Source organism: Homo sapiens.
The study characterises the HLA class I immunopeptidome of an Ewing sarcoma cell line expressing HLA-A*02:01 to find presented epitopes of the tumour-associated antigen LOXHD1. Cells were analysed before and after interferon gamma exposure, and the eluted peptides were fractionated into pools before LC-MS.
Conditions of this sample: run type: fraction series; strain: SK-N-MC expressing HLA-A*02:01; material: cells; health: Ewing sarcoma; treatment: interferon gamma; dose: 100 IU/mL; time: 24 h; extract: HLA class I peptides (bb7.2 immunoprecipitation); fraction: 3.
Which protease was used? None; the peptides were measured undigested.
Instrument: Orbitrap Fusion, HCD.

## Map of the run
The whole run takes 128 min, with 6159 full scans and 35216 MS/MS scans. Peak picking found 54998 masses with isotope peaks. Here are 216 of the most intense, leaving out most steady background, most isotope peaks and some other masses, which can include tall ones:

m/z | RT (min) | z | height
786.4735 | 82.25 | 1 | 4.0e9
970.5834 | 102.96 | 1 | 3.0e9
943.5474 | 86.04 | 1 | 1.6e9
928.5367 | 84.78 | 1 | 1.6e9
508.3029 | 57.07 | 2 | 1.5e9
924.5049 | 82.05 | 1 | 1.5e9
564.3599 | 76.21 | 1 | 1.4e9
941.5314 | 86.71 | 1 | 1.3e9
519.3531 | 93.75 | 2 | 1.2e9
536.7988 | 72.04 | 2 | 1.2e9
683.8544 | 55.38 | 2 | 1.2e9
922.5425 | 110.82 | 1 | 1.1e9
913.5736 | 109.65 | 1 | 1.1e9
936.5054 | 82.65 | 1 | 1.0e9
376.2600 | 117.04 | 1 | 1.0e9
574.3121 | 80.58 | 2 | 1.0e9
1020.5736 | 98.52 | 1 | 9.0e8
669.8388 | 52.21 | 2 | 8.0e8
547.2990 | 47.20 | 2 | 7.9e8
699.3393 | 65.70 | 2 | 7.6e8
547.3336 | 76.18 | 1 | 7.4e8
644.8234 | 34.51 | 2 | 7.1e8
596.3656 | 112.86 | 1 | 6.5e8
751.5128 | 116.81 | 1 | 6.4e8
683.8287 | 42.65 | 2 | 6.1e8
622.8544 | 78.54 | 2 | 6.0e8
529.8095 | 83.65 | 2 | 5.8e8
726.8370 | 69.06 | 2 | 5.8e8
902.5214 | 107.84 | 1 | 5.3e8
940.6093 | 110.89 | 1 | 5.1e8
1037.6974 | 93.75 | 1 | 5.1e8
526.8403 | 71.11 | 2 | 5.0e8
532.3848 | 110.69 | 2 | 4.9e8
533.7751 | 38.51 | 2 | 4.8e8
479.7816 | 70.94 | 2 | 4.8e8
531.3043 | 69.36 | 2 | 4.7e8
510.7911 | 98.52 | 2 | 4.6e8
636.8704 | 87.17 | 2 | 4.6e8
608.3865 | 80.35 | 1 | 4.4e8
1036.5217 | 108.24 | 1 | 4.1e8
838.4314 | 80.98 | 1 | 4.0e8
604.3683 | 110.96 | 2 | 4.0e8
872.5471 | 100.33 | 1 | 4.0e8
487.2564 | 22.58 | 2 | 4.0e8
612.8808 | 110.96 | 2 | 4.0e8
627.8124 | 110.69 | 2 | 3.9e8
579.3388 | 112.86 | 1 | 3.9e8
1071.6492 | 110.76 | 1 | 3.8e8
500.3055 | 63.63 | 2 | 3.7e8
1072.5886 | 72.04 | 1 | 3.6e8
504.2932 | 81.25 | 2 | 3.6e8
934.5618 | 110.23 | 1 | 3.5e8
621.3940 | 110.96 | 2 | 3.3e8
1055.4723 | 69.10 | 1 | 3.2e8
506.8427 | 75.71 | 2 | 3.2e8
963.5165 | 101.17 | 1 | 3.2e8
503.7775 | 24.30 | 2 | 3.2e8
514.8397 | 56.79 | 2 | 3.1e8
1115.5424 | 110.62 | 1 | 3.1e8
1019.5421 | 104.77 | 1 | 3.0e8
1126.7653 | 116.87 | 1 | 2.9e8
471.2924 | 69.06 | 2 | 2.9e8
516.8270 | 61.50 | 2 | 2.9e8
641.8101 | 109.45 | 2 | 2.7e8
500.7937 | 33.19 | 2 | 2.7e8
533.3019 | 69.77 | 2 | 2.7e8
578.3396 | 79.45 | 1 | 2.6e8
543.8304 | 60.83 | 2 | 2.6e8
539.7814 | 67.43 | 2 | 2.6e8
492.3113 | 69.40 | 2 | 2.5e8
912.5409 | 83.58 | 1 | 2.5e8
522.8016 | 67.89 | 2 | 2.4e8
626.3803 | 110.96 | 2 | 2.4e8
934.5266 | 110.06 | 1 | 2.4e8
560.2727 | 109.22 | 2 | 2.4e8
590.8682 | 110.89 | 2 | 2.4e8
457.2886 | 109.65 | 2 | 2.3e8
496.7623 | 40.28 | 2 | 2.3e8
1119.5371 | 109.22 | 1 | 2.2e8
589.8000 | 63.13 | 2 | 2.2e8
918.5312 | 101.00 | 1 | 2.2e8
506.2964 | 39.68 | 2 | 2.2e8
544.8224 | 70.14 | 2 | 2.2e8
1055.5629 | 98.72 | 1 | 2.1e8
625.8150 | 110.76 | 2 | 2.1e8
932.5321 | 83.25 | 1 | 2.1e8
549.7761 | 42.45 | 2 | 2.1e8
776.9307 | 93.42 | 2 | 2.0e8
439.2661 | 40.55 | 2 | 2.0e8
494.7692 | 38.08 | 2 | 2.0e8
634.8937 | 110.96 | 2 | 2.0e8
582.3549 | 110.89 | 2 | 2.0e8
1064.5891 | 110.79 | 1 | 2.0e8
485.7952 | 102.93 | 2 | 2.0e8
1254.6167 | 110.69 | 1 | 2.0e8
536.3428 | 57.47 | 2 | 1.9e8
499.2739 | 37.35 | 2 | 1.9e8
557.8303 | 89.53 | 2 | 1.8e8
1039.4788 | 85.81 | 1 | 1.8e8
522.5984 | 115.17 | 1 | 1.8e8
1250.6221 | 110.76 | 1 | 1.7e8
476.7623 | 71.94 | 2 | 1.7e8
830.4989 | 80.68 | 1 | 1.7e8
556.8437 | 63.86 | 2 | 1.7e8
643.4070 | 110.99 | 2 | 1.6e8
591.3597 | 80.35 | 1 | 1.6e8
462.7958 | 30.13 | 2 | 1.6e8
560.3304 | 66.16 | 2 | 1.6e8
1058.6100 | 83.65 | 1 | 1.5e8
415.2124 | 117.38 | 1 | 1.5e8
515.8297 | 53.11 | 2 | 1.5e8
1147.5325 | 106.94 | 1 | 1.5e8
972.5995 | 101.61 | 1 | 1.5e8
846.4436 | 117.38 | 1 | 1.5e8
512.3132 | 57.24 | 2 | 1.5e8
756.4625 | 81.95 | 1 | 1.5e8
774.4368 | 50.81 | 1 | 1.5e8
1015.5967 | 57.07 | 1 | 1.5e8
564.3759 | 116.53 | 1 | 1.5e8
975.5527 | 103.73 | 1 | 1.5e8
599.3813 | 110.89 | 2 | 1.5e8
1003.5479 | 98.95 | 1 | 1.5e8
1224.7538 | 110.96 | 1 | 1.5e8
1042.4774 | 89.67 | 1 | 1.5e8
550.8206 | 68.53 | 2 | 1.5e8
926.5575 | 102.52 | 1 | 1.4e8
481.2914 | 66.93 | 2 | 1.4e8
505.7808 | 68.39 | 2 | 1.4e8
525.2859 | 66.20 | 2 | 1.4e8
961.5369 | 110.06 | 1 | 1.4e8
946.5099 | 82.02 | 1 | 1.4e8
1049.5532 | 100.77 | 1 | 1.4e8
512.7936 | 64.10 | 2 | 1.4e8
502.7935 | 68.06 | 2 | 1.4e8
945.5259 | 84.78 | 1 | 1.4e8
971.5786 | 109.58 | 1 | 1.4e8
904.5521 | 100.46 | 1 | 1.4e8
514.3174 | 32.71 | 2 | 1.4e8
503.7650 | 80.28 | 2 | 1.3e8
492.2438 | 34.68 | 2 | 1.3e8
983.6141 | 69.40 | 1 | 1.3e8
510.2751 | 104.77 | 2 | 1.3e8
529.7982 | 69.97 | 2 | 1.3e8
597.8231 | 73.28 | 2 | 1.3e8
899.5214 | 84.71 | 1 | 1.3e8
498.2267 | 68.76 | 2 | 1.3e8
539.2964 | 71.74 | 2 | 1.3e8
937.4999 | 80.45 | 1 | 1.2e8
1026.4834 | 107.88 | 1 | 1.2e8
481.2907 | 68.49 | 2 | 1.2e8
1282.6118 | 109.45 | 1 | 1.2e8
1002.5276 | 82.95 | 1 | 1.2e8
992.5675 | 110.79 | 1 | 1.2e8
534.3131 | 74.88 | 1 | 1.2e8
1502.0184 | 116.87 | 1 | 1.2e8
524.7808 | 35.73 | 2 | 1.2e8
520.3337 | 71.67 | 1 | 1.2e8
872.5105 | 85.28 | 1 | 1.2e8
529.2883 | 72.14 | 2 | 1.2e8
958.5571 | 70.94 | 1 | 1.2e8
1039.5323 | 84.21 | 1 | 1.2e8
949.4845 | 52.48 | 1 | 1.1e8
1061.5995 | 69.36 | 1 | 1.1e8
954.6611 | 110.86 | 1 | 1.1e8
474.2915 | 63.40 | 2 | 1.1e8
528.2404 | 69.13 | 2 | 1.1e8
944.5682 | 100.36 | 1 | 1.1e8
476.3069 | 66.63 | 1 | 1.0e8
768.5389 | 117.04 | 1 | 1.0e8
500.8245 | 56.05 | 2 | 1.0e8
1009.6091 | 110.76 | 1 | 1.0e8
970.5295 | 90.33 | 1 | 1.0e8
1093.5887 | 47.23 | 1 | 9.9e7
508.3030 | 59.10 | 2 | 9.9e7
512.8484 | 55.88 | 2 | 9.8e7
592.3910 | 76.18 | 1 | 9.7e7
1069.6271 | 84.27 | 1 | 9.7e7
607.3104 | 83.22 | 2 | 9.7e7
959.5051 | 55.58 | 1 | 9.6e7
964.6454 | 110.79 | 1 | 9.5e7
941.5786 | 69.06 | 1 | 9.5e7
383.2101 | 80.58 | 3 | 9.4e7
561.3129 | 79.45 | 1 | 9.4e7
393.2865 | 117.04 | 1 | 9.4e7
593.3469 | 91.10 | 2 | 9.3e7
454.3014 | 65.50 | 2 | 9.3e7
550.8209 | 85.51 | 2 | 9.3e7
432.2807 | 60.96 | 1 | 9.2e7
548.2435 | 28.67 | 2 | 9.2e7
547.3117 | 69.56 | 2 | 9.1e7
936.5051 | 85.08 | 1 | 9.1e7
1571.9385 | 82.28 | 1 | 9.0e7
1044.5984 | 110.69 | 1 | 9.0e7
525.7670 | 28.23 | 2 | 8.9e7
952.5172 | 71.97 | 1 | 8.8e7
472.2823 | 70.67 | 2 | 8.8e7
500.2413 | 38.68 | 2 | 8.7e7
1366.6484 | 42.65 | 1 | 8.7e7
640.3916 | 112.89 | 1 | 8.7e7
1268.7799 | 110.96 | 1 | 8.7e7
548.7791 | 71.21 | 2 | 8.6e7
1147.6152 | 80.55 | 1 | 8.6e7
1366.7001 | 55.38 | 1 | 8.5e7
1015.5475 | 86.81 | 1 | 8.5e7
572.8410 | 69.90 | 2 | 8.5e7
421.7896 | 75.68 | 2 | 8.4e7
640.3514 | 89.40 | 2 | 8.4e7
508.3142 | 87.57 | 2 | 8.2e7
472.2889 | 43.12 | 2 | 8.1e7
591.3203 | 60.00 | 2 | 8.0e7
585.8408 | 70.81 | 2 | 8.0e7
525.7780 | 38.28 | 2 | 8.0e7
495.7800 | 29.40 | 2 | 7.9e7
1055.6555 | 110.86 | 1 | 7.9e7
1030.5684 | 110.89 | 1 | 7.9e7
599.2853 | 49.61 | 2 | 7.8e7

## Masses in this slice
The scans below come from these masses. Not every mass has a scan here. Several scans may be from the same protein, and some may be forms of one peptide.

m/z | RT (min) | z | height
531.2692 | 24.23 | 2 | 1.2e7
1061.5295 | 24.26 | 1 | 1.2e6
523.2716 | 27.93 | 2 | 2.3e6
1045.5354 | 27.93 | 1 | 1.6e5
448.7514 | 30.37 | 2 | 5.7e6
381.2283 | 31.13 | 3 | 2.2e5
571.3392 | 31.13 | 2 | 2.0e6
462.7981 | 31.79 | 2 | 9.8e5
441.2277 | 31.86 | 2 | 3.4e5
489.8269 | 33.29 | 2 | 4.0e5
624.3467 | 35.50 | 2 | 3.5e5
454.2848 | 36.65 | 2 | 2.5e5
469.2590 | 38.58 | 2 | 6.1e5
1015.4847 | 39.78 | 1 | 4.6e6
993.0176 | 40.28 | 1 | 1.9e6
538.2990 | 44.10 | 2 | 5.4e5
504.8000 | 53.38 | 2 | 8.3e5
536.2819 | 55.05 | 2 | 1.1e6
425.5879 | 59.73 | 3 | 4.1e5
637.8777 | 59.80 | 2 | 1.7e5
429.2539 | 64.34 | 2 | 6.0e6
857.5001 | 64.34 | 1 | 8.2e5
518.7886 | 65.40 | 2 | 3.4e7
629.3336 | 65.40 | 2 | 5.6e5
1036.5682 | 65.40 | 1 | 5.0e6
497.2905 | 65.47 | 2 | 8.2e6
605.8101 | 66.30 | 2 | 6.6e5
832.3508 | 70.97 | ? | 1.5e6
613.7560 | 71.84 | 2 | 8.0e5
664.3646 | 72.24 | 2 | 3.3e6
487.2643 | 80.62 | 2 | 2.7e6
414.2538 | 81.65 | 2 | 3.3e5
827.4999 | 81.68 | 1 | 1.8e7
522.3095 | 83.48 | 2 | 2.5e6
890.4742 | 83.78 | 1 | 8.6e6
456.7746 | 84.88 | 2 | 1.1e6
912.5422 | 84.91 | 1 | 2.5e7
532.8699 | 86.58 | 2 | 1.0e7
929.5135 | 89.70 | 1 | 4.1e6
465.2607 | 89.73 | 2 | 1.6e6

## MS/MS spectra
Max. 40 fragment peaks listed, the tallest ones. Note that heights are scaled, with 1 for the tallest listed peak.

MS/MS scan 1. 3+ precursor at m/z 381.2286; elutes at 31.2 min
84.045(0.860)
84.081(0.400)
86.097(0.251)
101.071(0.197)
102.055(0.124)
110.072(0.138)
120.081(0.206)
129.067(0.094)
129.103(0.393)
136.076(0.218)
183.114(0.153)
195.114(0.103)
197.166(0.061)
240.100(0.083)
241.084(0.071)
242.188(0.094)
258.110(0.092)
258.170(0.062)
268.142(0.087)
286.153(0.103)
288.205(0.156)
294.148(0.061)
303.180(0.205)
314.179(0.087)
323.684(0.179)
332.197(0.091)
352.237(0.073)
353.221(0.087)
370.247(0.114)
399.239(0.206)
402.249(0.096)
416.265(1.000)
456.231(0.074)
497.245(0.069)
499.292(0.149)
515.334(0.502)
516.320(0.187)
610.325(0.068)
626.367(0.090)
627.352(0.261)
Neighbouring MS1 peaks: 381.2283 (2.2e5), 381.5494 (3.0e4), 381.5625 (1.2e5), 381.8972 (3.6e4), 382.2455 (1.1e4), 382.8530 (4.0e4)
First choice: KIQEQVQRL (99%)
From: DNA helicase MCM9 (MCM9, Q9NXL9)
Ion assignments: 288.205: y2; 416.265: y3; 515.334: y4; 258.170: y4^2+; 242.188: b2; 370.247: b3; 499.292: b4; 627.352: b5; 314.179: b5^2+; 399.239: y3-NH3; 626.367: y5-NH3; 352.237: b3-H2O; 353.221: b3-NH3; 610.325: b5-NH3; 240.100: internal QE-H2O; 258.110: internal QE; 84.045: imm(E-H2O); 84.081: imm(K-NH3); 86.097: imm(L/I); 101.071: imm(Q); 102.055: imm(E)

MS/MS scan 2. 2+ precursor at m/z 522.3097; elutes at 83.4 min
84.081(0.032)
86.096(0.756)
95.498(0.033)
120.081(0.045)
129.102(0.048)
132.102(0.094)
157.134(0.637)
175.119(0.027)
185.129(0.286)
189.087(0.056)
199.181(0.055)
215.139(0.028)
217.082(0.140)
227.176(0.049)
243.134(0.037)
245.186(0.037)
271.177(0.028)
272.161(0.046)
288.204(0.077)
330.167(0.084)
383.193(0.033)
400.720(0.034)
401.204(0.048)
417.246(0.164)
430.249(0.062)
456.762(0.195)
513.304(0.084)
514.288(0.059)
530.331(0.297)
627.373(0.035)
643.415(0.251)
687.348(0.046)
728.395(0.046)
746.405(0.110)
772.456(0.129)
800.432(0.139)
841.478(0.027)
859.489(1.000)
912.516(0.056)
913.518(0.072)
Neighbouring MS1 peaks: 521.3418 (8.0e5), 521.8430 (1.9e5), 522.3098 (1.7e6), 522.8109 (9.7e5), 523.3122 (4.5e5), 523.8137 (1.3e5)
First choice: AISELLERL (99%)
From: Midasin (MDN1, Q9NU22)
Ion assignments: 132.102: y1; 288.204: y2; 417.246: y3; 530.331: y4; 643.415: y5; 772.456: y6; 859.489: y7; 430.249: y7^2+; 185.129: b2; 272.161: b3; 401.204: b4; 514.288: b5; 627.373: b6; 912.516: b8; 456.762: b8^2+; 271.177: y2-NH3; 841.478: y7-H2O; 383.193: b4-H2O; 157.134: a2; 513.304: prec-H2O^2+; 189.087: internal SE-CO; 199.181: internal LL-CO; 215.139: internal EL-CO; 217.082: internal SE; 227.176: internal LL; 243.134: internal EL; 330.167: internal ISE; 86.096: imm(L/I)

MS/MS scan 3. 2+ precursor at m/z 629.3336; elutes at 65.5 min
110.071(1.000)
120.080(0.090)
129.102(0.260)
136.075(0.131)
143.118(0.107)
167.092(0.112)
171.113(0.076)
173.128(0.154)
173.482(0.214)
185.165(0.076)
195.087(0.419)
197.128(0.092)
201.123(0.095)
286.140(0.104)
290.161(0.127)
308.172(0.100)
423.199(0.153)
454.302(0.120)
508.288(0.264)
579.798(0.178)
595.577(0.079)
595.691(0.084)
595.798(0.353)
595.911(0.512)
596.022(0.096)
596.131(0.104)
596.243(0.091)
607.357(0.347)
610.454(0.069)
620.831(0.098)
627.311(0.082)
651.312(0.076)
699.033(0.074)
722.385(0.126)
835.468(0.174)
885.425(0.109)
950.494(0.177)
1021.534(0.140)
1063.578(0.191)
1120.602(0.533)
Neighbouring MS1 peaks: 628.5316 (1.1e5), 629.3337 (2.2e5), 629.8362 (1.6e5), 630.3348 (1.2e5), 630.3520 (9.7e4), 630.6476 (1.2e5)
First choice: HGLDIDGIYRV (99%)
From: Rho GTPase-activating protein 12 (ARHGAP12, Q8IWW6)
Ion assignments: 607.357: y5; 722.385: y6; 835.468: y7; 950.494: y8; 1063.578: y9; 1120.602: y10; 195.087: b2; 308.172: b3; 423.199: b4; 651.312: b6; 290.161: b3-H2O; 167.092: a2; 143.118: internal GL-CO; 171.113: internal GL; 286.140: internal GLD; 110.071: imm(H); 136.075: imm(Y)

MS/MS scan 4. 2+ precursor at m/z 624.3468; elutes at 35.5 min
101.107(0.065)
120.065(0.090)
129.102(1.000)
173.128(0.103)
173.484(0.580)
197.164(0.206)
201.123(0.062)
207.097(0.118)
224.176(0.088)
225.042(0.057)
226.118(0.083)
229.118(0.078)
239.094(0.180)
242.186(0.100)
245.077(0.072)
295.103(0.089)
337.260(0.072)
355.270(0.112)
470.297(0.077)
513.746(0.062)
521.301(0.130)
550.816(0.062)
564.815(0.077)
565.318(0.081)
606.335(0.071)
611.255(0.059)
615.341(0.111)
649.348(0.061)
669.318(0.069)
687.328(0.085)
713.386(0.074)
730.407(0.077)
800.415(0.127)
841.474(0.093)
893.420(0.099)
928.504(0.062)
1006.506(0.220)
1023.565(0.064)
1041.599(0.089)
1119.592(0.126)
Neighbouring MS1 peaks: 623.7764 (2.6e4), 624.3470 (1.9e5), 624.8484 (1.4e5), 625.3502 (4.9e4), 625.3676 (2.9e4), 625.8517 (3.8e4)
First choice: KLLDENKSLST (99%)
From: Mitogen-activated protein kinase kinase kinase 7 (MAP3K7, O43318)
Ion assignments: 120.065: y1; 207.097: y2; 649.348: y6; 893.420: y8; 1006.506: y9; 1119.592: y10; 242.186: b2; 355.270: b3; 470.297: b4; 713.386: b6; 841.474: b7; 928.504: b8; 1041.599: b9; 521.301: b9^2+; 564.815: b10^2+; 224.176: b2-H2O; 337.260: b3-H2O; 101.107: a1; 615.341: prec-H2O^2+; 565.318: b10^2+ isotope

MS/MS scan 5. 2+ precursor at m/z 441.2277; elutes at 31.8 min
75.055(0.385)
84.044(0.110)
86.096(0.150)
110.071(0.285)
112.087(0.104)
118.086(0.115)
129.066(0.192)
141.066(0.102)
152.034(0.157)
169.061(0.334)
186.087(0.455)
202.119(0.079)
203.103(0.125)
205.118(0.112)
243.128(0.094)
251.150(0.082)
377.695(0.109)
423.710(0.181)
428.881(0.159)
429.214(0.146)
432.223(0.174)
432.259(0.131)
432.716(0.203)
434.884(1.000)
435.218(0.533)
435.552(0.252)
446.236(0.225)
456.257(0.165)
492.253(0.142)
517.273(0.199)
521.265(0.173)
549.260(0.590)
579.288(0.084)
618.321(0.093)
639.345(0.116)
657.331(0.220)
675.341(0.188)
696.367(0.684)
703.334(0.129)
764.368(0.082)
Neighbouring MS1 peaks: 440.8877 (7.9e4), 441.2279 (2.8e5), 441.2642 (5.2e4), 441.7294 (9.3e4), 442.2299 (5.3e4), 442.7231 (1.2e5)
First choice: GQGPSHLSV (99%)
From: E3 ubiquitin-protein ligase UBR4 (UBR4, Q5T4S7)
Ion assignments: 118.086: y1; 205.118: y2; 639.345: y6; 696.367: y7; 186.087: b2; 764.368: b8; 169.061: b2-NH3; 432.223: prec-H2O^2+; 432.716: prec-NH3^2+; 84.044: imm(Q-NH3); 86.096: imm(L/I); 110.071: imm(H)

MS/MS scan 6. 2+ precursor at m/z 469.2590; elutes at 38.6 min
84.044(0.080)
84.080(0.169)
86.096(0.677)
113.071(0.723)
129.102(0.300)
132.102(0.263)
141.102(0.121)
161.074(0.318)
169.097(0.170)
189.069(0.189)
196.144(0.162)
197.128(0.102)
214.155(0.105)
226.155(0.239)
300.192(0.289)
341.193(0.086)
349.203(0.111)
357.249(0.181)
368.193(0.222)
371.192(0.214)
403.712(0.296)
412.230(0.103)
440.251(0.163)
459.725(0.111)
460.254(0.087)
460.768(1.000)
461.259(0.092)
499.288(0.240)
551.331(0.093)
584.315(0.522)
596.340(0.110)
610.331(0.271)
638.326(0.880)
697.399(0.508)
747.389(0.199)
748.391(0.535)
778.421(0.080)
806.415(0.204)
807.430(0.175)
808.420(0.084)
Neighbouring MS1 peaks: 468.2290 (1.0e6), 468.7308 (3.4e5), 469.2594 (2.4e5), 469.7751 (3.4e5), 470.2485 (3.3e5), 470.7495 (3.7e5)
First choice: SPRAPEPAL (85%)
From: Neuropeptide W (NPW, Q8N729)
Ion assignments: 132.102: y1; 300.192: y3; 341.193: b3; 412.230: b4; 638.326: b6; 368.193: b7^2+; 806.415: b8; 403.712: b8^2+; 610.331: a6; 778.421: a8; 460.254: prec-H2O^2+; 84.044: imm(E-H2O); 86.096: imm(L/I)
Further peaks fit a co-eluting peptide: KVAEAPPNL [z=2] - 440.251: y4; 499.288: b5; 596.340: b6; 807.430: b8

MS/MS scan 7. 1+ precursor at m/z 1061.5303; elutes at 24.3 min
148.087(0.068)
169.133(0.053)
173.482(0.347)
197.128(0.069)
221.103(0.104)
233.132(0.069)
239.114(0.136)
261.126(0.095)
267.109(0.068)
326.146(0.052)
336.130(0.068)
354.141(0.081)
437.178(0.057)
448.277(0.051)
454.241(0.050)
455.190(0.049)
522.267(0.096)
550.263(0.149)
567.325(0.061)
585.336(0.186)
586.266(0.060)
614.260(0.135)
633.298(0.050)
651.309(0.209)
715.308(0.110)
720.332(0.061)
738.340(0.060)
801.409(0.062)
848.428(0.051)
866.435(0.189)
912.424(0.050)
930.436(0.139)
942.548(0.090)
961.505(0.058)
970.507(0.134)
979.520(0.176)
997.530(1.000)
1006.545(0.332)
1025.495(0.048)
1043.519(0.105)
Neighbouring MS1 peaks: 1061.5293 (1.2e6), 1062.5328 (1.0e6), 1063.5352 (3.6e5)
First choice: M[+15.9949]LSEHTSKL (99%)
From: Midasin (MDN1, Q9NU22)
Ion assignments: 448.277: y4; 585.336: y5; 801.409: y7; 261.126: b2; 614.260: b5; 715.308: b6; 930.436: b8; 567.325: y5-H2O; 197.128: b2-CH4SO; 550.263: b5-CH4SO; 651.309: b6-CH4SO; 738.340: b7-CH4SO; 866.435: b8-CH4SO; 912.424: b8-H2O; 233.132: a2; 586.266: a5; 997.530: prec-CH4SO; 1043.519: prec-H2O; 326.146: internal HTS; 336.130: internal SEH-H2O; 354.141: internal SEH; 454.241: internal HTSK; 455.190: internal SEHT

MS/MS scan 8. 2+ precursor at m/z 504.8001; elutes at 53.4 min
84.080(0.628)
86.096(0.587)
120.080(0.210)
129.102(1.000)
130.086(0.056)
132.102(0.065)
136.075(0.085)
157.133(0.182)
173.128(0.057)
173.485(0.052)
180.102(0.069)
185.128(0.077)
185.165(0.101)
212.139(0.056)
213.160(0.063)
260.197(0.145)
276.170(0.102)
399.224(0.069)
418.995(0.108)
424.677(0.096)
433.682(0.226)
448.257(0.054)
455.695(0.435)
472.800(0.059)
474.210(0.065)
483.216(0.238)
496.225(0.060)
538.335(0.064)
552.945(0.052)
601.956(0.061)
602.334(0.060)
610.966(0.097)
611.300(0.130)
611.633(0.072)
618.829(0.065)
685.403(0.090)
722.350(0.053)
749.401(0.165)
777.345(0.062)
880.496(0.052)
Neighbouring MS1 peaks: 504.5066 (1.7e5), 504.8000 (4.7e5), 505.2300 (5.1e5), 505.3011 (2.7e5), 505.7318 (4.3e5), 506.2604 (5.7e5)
First choice: KM[+15.9949]LGGVFKI (99%)
From: YTH domain-containing protein 1 (YTHDC1, Q96MU7)
Ion assignments: 132.102: y1; 260.197: y2; 880.496: y8; 602.334: b6; 749.401: b7; 212.139: b2-CH4SO; 538.335: b6-CH4SO; 685.403: b7-CH4SO; 472.800: prec-CH4SO^2+; 84.080: imm(K-NH3); 86.096: imm(L/I); 120.080: imm(F)

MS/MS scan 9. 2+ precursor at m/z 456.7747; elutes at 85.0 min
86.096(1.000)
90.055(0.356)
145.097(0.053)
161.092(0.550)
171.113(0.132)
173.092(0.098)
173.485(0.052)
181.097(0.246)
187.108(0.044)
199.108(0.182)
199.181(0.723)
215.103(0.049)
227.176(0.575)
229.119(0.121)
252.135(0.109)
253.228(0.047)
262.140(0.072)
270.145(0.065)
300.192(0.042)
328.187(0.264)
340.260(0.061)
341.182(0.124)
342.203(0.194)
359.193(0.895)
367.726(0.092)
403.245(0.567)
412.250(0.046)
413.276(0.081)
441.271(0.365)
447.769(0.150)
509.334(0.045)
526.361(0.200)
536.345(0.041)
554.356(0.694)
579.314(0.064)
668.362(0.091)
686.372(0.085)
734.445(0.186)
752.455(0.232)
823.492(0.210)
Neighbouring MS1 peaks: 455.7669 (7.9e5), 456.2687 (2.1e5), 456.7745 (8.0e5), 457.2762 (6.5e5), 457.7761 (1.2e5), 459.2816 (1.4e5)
First choice: LLLDVPTAA (99%)
From: Gamma-interferon-inducible lysosomal thiol reductase (IFI30, P13284)
Ion assignments: 90.055: y1; 161.092: y2; 262.140: y3; 359.193: y4; 686.372: y7; 227.176: b2; 340.260: b3; 554.356: b5; 752.455: b7; 823.492: b8; 341.182: y4-H2O; 668.362: y7-H2O; 536.345: b5-H2O; 734.445: b7-H2O; 199.181: a2; 526.361: a5; 447.769: prec-H2O^2+; 145.097: internal TA-CO; 171.113: internal PT-CO; 173.092: internal TA; 181.097: internal PT-H2O; 187.108: internal DV-CO; 199.108: internal PT; 215.103: internal DV; 229.119: internal LD; 252.135: internal PTA-H2O; 270.145: internal PTA; 328.187: internal LDV; 342.203: internal LLD; 441.271: internal LLDV; 86.096: imm(L/I)

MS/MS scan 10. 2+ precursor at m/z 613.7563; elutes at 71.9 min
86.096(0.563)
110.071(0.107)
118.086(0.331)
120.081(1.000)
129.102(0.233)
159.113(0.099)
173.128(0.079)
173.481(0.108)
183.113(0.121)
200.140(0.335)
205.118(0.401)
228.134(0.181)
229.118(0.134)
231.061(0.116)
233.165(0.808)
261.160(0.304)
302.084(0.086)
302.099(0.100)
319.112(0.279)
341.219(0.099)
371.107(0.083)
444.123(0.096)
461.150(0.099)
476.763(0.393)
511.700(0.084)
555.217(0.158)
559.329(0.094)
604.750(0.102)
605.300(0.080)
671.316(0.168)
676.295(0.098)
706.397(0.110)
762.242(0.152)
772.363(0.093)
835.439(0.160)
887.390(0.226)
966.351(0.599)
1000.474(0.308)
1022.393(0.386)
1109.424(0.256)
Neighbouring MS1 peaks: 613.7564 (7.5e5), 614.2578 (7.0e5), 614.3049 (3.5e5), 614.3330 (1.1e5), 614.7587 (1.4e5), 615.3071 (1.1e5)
First choice: unknown

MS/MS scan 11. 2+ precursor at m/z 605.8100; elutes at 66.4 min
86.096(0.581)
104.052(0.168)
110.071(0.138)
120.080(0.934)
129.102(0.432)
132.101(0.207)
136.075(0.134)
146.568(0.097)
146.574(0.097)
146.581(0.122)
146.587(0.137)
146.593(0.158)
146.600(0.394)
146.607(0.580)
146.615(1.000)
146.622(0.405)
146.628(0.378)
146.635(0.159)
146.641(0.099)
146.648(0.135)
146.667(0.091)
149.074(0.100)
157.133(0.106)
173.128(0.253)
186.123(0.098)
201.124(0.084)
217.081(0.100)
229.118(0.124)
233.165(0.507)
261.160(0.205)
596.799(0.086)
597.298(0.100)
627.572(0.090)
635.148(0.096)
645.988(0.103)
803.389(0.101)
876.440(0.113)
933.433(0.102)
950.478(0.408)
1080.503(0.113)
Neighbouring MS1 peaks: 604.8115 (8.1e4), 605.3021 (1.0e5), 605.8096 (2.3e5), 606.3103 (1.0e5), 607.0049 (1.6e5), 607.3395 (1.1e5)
First choice: FLFNEEGKNI (90%)
From: E3 ubiquitin-protein ligase UBR4 (UBR4, Q5T4S7)
Ion assignments: 132.101: y1; 803.389: y7; 261.160: b2; 229.118: y2-NH3; 933.433: y8-NH3; 233.165: a2; 596.799: prec-H2O^2+; 597.298: prec-NH3^2+; 86.096: imm(L/I); 120.080: imm(F)

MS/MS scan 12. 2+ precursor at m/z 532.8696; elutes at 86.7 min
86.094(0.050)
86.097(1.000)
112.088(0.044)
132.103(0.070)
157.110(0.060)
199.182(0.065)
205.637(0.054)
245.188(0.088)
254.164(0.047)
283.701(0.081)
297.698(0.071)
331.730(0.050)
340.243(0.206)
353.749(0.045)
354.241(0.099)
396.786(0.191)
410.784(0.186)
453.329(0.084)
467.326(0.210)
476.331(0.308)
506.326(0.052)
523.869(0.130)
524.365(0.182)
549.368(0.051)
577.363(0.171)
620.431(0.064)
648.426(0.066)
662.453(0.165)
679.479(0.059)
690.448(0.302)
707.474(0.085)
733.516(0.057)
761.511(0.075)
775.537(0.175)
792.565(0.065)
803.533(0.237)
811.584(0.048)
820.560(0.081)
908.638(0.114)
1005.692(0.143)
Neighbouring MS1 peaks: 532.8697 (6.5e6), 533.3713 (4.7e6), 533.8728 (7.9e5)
First choice: RPRLALLLL (99%)
From: Neuropeptide W (NPW, Q8N729)
Ion assignments: 132.103: y1; 245.188: y2; 811.584: y7; 908.638: y8; 254.164: b2; 297.698: b5^2+; 707.474: b6; 354.241: b6^2+; 820.560: b7; 410.784: b7^2+; 467.326: b8^2+; 506.326: b4-NH3; 577.363: b5-NH3; 690.448: b6-NH3; 803.533: b7-NH3; 679.479: a6; 792.565: a7; 523.869: prec-H2O^2+; 524.365: prec-NH3^2+; 86.097: imm(L/I); 112.088: imm(R-NH3)

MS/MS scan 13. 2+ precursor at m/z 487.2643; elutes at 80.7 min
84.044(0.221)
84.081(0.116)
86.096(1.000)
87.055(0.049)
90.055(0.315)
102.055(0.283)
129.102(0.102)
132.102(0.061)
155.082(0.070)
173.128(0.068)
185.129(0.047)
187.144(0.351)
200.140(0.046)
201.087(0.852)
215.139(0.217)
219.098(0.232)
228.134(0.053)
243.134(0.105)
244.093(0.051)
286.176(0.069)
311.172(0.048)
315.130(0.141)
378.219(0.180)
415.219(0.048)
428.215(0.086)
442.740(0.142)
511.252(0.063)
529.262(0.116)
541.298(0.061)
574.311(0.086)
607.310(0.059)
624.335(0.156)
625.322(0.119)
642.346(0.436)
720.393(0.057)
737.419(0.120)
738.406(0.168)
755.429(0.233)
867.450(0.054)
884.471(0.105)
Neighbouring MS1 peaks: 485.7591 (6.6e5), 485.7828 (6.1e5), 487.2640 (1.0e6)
First choice: TLAENLLEA (99%)
From: E3 ubiquitin-protein ligase UBR4 (UBR4, Q5T4S7)
Ion assignments: 90.055: y1; 219.098: y2; 215.139: b2; 286.176: b3; 415.219: b4; 529.262: b5; 642.346: b6; 755.429: b7; 884.471: b8; 201.087: y2-H2O; 541.298: y5-H2O; 511.252: b5-H2O; 624.335: b6-H2O; 625.322: b6-NH3; 737.419: b7-H2O; 738.406: b7-NH3; 867.450: b8-NH3; 187.144: a2; 185.129: internal LA; 200.140: internal NL-CO; 228.134: internal NL; 243.134: internal LE; 244.093: internal EN; 315.130: internal AEN; 428.215: internal LAEN; 84.044: imm(E-H2O); 86.096: imm(L/I); 87.055: imm(N); 102.055: imm(E)

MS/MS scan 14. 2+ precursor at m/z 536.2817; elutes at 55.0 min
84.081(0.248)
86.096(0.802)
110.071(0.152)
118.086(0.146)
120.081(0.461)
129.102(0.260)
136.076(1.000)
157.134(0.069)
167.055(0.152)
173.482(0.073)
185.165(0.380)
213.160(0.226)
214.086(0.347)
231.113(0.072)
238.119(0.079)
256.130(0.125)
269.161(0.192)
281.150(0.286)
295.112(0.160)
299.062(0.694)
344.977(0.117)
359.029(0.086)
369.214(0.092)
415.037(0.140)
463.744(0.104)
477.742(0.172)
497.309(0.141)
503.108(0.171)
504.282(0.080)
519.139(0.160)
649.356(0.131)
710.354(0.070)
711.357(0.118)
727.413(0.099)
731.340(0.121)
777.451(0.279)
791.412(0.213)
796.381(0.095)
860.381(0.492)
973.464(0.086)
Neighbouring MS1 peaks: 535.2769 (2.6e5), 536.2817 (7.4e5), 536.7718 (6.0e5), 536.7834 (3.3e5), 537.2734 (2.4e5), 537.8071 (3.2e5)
First choice: FM[+15.9949]KPGTLYV (98%)
From: DNA-3-methyladenine glycosylase (MPG, P29372)
Ion assignments: 118.086: y1; 281.150: y2; 649.356: y6; 777.451: y7; 295.112: b2; 791.412: b7; 477.742: b8^2+; 231.113: b2-CH4SO; 727.413: b7-CH4SO; 504.282: prec-CH4SO^2+; 238.119: internal PGT-H2O; 256.130: internal PGT; 369.214: internal PGTL; 84.081: imm(K-NH3); 86.096: imm(L/I); 120.081: imm(F); 136.076: imm(Y)

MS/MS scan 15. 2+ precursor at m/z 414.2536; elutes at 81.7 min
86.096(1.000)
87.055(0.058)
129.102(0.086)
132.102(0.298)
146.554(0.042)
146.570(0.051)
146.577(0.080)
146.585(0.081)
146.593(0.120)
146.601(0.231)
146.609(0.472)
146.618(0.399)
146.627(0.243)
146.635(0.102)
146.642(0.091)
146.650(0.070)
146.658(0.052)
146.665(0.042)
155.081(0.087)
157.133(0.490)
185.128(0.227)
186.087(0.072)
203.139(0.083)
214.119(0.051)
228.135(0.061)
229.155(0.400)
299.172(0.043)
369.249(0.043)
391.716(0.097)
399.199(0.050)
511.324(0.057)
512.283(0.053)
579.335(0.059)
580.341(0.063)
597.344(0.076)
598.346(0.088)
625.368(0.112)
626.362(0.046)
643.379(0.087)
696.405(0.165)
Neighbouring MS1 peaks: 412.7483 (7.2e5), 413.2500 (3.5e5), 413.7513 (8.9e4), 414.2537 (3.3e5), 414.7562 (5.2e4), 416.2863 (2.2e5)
First choice: ALLGGVNAL (85%)
From: DNA helicase MCM9 (MCM9, Q9NXL9)
Ion assignments: 132.102: y1; 203.139: y2; 643.379: y7; 185.128: b2; 511.324: b6; 625.368: b7; 696.405: b8; 299.172: y3-H2O; 157.133: a2; 186.087: internal NA; 214.119: internal VN; 228.135: internal LGG; 86.096: imm(L/I); 87.055: imm(N)

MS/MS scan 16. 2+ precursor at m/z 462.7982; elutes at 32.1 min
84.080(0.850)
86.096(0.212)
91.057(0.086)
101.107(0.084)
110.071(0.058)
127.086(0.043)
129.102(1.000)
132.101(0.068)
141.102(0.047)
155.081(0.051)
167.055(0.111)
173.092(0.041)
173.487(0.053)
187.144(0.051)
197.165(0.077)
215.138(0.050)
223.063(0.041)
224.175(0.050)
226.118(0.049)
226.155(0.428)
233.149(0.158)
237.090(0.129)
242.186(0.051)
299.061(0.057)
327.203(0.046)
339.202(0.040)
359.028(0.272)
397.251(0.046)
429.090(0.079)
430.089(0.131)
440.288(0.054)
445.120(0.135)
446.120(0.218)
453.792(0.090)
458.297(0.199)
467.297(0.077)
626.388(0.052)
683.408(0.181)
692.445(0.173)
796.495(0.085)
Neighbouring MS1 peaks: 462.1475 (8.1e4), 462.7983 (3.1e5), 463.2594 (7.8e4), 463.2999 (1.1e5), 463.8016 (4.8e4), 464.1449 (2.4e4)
First choice: KLGPAPKTL (99%)
From: Helicase-like transcription factor (HLTF, Q14527)
Ion assignments: 132.101: y1; 233.149: y2; 458.297: y4; 626.388: y6; 683.408: y7; 796.495: y8; 242.186: b2; 467.297: b5; 692.445: b7; 397.251: b8^2+; 215.138: y2-H2O; 440.288: y4-H2O; 224.175: b2-H2O; 101.107: a1; 453.792: prec-H2O^2+; 226.118: internal GPA; 327.203: internal PKT; 339.202: internal LGPA; 84.080: imm(K-NH3); 86.096: imm(L/I)

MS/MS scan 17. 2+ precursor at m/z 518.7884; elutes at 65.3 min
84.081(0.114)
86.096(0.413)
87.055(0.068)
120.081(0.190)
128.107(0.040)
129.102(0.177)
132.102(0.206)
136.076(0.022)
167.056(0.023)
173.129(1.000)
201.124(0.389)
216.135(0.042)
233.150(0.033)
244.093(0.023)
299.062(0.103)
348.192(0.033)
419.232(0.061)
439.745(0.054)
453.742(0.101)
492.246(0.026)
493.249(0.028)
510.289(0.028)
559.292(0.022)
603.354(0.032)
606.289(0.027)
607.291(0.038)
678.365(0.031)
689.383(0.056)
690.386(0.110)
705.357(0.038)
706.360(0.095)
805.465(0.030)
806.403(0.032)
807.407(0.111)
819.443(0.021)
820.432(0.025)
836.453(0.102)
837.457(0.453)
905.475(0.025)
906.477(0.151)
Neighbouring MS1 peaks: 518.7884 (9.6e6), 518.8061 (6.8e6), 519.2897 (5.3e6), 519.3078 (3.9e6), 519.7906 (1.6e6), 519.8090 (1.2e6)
First choice: SLFSKENVL (98%)
From: Midasin (MDN1, Q9NU22)
Ion assignments: 132.102: y1; 689.383: y6; 836.453: y7; 201.124: b2; 348.192: b3; 806.403: b7; 905.475: b8; 173.129: a2; 216.135: internal SK; 244.093: internal EN; 492.246: internal FSKE; 84.081: imm(K-NH3); 86.096: imm(L/I); 87.055: imm(N); 120.081: imm(F)

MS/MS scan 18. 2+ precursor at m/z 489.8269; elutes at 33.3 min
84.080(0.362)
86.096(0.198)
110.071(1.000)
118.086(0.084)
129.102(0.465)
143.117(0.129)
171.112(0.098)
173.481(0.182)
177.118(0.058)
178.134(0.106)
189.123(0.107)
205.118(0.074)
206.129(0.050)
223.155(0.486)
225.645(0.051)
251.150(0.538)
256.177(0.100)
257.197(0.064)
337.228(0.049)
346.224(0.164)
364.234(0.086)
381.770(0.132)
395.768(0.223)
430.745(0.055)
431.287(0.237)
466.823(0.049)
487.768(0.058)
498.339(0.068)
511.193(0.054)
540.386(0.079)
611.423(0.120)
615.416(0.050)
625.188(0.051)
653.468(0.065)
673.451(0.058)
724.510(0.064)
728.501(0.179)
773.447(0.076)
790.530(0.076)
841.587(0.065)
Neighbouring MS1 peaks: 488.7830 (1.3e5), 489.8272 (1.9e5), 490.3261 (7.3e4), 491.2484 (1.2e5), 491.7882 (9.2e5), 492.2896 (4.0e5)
First choice: HLIKKAVAV (99%)
From: Small ribosomal subunit protein uS15 (RPS13, P62277)
Ion assignments: 118.086: y1; 189.123: y2; 615.416: y6; 728.501: y7; 841.587: y8; 251.150: b2; 364.234: b3; 790.530: b7; 395.768: b7^2+; 431.287: b8^2+; 171.112: y2-H2O; 346.224: b3-H2O; 673.451: b6-H2O; 337.228: b6-H2O^2+; 223.155: a2; 257.197: internal KK; 84.080: imm(K-NH3); 86.096: imm(L/I); 110.071: imm(H)

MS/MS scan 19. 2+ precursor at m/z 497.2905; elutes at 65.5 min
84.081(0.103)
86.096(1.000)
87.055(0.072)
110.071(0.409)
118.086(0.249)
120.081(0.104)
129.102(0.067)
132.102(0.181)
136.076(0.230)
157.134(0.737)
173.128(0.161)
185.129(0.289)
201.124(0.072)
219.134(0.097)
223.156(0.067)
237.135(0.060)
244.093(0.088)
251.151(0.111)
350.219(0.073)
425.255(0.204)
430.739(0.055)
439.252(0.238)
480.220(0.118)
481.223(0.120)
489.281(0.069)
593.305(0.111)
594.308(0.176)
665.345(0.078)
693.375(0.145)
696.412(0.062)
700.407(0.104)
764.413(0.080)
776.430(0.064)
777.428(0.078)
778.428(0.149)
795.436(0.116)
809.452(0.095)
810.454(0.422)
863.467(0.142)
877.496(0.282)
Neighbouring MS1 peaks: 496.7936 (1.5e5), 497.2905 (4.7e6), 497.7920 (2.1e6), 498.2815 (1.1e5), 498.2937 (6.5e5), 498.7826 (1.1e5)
First choice: ALNEVHLVV (65%)
From: E3 ubiquitin-protein ligase UBR4 (UBR4, Q5T4S7), if the peptide is right
Ion assignments: 118.086: y1; 809.452: y7; 185.129: b2; 777.428: b7; 157.134: a2; 223.156: internal HL-CO; 237.135: internal VH; 244.093: internal NE; 251.151: internal HL; 350.219: internal VHL; 480.220: internal NEVH; 86.096: imm(L/I); 87.055: imm(N); 110.071: imm(H)

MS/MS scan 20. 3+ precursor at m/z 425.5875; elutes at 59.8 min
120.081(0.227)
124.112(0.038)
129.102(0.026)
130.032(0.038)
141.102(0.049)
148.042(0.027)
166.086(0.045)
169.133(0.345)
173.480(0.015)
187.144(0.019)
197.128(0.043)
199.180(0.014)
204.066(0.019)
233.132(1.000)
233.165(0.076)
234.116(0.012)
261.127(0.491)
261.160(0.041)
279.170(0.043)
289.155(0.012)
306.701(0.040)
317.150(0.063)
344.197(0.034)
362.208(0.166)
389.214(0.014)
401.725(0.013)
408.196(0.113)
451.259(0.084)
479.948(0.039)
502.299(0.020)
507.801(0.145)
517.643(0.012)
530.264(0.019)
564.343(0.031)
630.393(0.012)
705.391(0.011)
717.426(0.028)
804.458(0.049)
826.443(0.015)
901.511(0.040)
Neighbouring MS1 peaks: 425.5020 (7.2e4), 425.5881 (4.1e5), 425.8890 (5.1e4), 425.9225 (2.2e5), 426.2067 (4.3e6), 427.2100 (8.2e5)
First choice: FLLPSSKIRDV (99%)
From: E3 ubiquitin-protein ligase UBR4 (UBR4, Q5T4S7)
Ion assignments: 389.214: y3; 502.299: y4; 630.393: y5; 717.426: y6; 804.458: y7; 901.511: y8; 451.259: y8^2+; 507.801: y9^2+; 564.343: y10^2+; 261.160: b2; 233.165: a2; 120.081: imm(F)

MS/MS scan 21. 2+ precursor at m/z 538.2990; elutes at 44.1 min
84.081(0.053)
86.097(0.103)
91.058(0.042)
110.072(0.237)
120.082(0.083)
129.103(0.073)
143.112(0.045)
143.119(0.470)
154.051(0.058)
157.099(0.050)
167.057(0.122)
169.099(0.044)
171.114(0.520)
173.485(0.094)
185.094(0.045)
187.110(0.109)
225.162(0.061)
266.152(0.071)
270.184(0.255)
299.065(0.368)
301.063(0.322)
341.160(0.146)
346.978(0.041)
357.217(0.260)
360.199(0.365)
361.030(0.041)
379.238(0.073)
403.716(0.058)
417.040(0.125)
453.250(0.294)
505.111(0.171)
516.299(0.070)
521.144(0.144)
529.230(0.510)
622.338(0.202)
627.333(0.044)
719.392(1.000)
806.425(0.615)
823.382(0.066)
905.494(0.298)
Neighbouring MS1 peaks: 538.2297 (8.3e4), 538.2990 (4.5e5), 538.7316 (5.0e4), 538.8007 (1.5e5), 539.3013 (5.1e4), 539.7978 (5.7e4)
First choice: AVVSPPALHNA (99%)
From: Bromodomain-containing protein 4 (BRD4, O60885)
Ion assignments: 341.160: y3; 622.338: y6; 719.392: y7; 360.199: y7^2+; 806.425: y8; 403.716: y8^2+; 905.494: y9; 453.250: y9^2+; 171.114: b2; 270.184: b3; 357.217: b4; 143.119: a2; 157.099: internal SP-CO; 169.099: internal PA; 185.094: internal SP; 187.110: internal VS; 266.152: internal PPA; 379.238: internal PPAL; 516.299: internal PPALH; 86.097: imm(L/I); 110.072: imm(H)

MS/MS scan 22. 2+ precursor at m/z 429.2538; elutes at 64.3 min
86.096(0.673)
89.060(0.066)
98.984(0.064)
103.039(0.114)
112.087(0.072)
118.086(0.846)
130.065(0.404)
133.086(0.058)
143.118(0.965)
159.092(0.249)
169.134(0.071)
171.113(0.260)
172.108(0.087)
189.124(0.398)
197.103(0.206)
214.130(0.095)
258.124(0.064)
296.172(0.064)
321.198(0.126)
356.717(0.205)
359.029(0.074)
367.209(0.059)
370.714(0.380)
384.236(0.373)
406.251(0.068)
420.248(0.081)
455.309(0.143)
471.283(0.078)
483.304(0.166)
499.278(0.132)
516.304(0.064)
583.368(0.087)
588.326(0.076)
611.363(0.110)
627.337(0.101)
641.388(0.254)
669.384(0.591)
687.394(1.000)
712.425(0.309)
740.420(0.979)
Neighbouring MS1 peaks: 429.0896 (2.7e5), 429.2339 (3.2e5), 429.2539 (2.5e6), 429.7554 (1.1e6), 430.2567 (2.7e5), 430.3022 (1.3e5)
First choice: GLGRVWAV (99%)
From: Sodium-dependent multivitamin transporter (SLC5A6, Q9Y289)
Ion assignments: 118.086: y1; 189.124: y2; 687.394: y6; 171.113: b2; 384.236: b4; 483.304: b5; 669.384: b6; 740.420: b7; 370.714: b7^2+; 367.209: b4-NH3; 143.118: a2; 455.309: a5; 641.388: a6; 712.425: a7; 420.248: prec-H2O^2+; 214.130: internal GR; 258.124: internal WA; 499.278: internal GRVW; 86.096: imm(L/I); 112.087: imm(R-NH3); 159.092: imm(W)

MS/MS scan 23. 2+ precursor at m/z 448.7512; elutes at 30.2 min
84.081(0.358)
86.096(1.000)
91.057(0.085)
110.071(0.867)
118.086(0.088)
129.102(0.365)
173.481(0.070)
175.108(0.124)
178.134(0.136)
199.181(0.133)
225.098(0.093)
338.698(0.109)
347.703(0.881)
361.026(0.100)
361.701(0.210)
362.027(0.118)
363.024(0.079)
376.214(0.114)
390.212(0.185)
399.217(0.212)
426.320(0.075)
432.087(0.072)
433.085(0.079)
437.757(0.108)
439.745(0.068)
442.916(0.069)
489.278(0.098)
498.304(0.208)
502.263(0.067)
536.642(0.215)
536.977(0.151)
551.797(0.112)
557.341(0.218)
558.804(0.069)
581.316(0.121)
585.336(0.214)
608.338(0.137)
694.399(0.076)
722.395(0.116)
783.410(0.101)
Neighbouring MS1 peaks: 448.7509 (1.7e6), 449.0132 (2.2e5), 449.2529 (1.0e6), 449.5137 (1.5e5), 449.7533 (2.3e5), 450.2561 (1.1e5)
First choice: ILRDSHGV (99%)
From: Small ribosomal subunit protein uS15 (RPS13, P62277)
Ion assignments: 118.086: y1; 175.108: y2; 783.410: y7; 498.304: b4; 585.336: b5; 722.395: b6; 361.701: b6^2+; 390.212: b7^2+; 199.181: a2; 557.341: a5; 694.399: a6; 439.745: prec-H2O^2+; 225.098: internal SH; 86.096: imm(L/I); 110.071: imm(H)

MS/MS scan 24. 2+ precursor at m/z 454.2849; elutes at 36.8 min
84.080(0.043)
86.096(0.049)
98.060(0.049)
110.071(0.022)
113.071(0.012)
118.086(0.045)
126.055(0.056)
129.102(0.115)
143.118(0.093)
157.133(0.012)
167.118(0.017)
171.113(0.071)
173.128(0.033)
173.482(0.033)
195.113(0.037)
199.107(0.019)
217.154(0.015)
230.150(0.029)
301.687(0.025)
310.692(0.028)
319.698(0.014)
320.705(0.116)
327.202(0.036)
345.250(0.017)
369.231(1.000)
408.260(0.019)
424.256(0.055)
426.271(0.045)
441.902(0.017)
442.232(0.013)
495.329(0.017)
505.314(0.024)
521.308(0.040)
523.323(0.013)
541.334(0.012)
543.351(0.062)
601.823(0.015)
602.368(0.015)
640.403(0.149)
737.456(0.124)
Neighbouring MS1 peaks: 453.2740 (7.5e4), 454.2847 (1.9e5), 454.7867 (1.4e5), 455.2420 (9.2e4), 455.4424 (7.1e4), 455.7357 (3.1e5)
First choice: AVPPPTKVV (99%)
From: Bromodomain-containing protein 4 (BRD4, O60885)
Ion assignments: 118.086: y1; 217.154: y2; 345.250: y3; 543.351: y5; 640.403: y6; 320.705: y6^2+; 737.456: y7; 369.231: y7^2+; 171.113: b2; 143.118: a2; 167.118: internal PP-CO; 195.113: internal PP; 199.107: internal PT; 230.150: internal TK; 327.202: internal PTK; 424.256: internal PPTK; 426.271: internal PTKV; 521.308: internal PPPTK; 523.323: internal PPTKV; 84.080: imm(K-NH3)

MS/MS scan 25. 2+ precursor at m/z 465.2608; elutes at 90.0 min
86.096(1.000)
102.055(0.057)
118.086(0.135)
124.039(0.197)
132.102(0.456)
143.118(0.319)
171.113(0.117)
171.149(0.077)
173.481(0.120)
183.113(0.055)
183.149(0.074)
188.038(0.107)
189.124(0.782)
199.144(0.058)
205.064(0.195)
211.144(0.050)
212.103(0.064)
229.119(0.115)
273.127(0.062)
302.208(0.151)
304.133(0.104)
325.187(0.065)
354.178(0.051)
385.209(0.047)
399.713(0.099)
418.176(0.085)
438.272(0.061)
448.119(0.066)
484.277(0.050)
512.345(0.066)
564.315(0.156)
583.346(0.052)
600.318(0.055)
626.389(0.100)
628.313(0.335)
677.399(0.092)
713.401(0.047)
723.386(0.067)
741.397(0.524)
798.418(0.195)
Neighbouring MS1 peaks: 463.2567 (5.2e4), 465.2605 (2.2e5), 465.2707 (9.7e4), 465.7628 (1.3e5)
First choice: GM[+15.9949]VGGPLLGL (99%)
From: Sodium-dependent multivitamin transporter (SLC5A6, Q9Y289)
Ion assignments: 132.102: y1; 189.124: y2; 302.208: y3; 512.345: y5; 626.389: y7; 205.064: b2; 304.133: b3; 418.176: b5; 628.313: b7; 741.397: b8; 798.418: b9; 171.113: y2-H2O; 354.178: b5-CH4SO; 564.315: b7-CH4SO; 677.399: b8-CH4SO; 723.386: b8-H2O; 600.318: a7; 713.401: a8; 183.149: internal PL-CO; 211.144: internal PL; 212.103: internal GGP; 325.187: internal GGPL; 86.096: imm(L/I)

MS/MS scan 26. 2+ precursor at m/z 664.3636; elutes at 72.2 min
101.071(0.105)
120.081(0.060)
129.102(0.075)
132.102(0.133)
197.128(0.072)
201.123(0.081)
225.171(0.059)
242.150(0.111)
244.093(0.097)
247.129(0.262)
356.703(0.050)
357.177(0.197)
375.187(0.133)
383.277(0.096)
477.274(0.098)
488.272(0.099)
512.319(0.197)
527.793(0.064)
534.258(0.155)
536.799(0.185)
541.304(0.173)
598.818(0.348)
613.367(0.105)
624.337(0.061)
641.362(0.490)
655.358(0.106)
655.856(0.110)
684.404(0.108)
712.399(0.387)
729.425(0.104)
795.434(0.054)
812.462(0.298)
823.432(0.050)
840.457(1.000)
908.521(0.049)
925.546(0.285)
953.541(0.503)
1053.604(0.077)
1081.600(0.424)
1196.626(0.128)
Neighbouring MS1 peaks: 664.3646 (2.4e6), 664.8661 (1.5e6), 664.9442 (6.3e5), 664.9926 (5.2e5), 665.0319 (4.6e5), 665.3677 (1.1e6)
First choice: RLLEEAQLQDL (99%)
From: Midasin (MDN1, Q9NU22)
Ion assignments: 132.102: y1; 247.129: y2; 375.187: y3; 488.272: y4; 383.277: b3; 512.319: b4; 641.362: b5; 712.399: b6; 356.703: b6^2+; 840.457: b7; 953.541: b8; 477.274: b8^2+; 1081.600: b9; 541.304: b9^2+; 1196.626: b10; 598.818: b10^2+; 357.177: y3-H2O; 624.337: b5-NH3; 823.432: b7-NH3; 613.367: a5; 684.404: a6; 812.462: a7; 925.546: a8; 1053.604: a9; 655.358: prec-H2O^2+; 655.856: prec-NH3^2+; 242.150: internal QL; 244.093: internal QD; 101.071: imm(Q)

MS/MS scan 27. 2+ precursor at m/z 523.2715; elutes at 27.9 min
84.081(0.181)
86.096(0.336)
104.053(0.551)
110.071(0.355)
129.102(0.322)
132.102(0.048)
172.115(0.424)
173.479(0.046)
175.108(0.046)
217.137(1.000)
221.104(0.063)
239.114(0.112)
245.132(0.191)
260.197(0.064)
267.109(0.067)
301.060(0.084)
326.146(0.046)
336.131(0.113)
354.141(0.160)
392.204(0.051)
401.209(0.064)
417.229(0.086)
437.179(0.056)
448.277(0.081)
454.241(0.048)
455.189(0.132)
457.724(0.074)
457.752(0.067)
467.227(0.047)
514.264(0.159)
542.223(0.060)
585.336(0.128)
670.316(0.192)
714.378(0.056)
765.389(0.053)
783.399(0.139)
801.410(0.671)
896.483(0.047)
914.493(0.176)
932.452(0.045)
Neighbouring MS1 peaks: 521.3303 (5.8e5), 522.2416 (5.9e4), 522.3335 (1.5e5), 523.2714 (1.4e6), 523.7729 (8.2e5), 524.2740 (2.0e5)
Compared with scan 7, this peptide measures about 15.99 Da lighter. Shared peaks include scan 7's y4, y5 and y7. Shifted by that mass: that scan's b2 to 245.132.
First choice: MLSEHTSKL (99%)
From: Midasin (MDN1, Q9NU22)
Ion assignments: 132.102: y1; 260.197: y2; 448.277: y4; 585.336: y5; 714.378: y6; 801.410: y7; 401.209: y7^2+; 914.493: y8; 457.752: y8^2+; 245.132: b2; 457.724: b8^2+; 783.399: y7-H2O; 392.204: y7-H2O^2+; 896.483: y8-H2O; 217.137: a2; 514.264: prec-H2O^2+; 221.104: internal HT-H2O; 239.114: internal HT; 267.109: internal EH; 326.146: internal HTS; 336.131: internal SEH-H2O; 354.141: internal SEH; 454.241: internal HTSK; 455.189: internal SEHT; 467.227: internal LSEH; 84.081: imm(K-NH3); 86.096: imm(L/I); 104.053: imm(M); 110.071: imm(H)

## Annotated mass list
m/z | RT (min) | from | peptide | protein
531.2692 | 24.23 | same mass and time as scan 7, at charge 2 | M[+15.9949]LSEHTSKL | MDN1
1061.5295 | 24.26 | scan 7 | M[+15.9949]LSEHTSKL | MDN1
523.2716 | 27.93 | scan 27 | MLSEHTSKL | MDN1
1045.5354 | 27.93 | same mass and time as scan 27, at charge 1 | MLSEHTSKL | MDN1
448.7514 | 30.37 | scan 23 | ILRDSHGV | RPS13
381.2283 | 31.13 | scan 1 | KIQEQVQRL | MCM9
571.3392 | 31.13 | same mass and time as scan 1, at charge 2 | KIQEQVQRL | MCM9
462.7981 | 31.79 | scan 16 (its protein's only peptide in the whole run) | KLGPAPKTL | HLTF (rests on one peptide)
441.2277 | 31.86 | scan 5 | GQGPSHLSV | UBR4
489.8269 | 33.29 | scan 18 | HLIKKAVAV | RPS13
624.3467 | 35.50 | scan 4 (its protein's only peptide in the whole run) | KLLDENKSLST | MAP3K7 (rests on one peptide)
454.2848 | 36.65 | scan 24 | AVPPPTKVV | BRD4
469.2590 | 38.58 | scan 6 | SPRAPEPAL | NPW
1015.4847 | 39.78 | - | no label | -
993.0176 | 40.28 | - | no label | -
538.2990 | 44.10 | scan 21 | AVVSPPALHNA | BRD4
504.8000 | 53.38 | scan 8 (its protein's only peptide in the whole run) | KM[+15.9949]LGGVFKI | YTHDC1 (rests on one peptide)
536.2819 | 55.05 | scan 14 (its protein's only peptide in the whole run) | FM[+15.9949]KPGTLYV | MPG (rests on one peptide)
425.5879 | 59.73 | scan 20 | FLLPSSKIRDV | UBR4
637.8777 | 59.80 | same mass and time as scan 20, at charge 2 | FLLPSSKIRDV | UBR4
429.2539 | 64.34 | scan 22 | GLGRVWAV | SLC5A6
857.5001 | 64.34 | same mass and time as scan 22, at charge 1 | GLGRVWAV | SLC5A6
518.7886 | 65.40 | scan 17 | SLFSKENVL | MDN1
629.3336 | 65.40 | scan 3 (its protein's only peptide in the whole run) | HGLDIDGIYRV | ARHGAP12 (rests on one peptide)
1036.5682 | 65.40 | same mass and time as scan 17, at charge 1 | SLFSKENVL | MDN1
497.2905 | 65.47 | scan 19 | ALNEVHLVV (uncertain) | UBR4, if the peptide is right
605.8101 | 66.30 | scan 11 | FLFNEEGKNI | UBR4
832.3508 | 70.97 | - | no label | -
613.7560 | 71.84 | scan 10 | no label | -
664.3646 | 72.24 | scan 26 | RLLEEAQLQDL | MDN1
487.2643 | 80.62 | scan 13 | TLAENLLEA | UBR4
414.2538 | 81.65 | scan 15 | ALLGGVNAL | MCM9
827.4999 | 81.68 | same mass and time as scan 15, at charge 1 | ALLGGVNAL | MCM9
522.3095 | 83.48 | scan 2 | AISELLERL | MDN1
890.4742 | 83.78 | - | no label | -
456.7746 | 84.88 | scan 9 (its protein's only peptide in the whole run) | LLLDVPTAA | IFI30 (rests on one peptide)
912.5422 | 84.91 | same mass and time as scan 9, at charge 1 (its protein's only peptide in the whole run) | LLLDVPTAA | IFI30 (rests on one peptide)
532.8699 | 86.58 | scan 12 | RPRLALLLL | NPW
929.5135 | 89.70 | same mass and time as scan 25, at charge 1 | GM[+15.9949]VGGPLLGL | SLC5A6
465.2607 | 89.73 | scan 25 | GM[+15.9949]VGGPLLGL | SLC5A6

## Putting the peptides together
- Scans 1 and 15: 2 peptides of DNA helicase MCM9 (MCM9, Q9NXL9). These scans cover residues 203-211 and 608-616 of its 1143 residues.
- Scans 2, 7, 17, 26 and 27: 4 peptides of Midasin (MDN1, Q9NU22). These scans cover residues 221-231, 583-591, 1335-1343 and 4577-4585 of its 5596 residues.
- Scans 5, 11, 13 and 20: 4 peptides of E3 ubiquitin-protein ligase UBR4 (UBR4, Q5T4S7). These scans cover residues 1615-1623, 2039-2049, 2051-2060 and 4762-4770 of its 5183 residues. Scan 19 may belong here too.
- Scans 6 and 12: 2 peptides of Neuropeptide W (NPW, Q8N729). These scans cover residues 14-22 and 117-125 of its 165 residues.
- Scans 18 and 23: 2 peptides of Small ribosomal subunit protein uS15 (RPS13, P62277). These scans cover residues 53-60 and 90-98 of its 151 residues.
- Scans 21 and 24: 2 peptides of Bromodomain-containing protein 4 (BRD4, O60885). These scans cover residues 472-480 and 855-865 of its 1362 residues.
- Scans 22 and 25: 2 peptides of Sodium-dependent multivitamin transporter (SLC5A6, Q9Y289). These scans cover residues 227-234 and 432-441 of its 635 residues.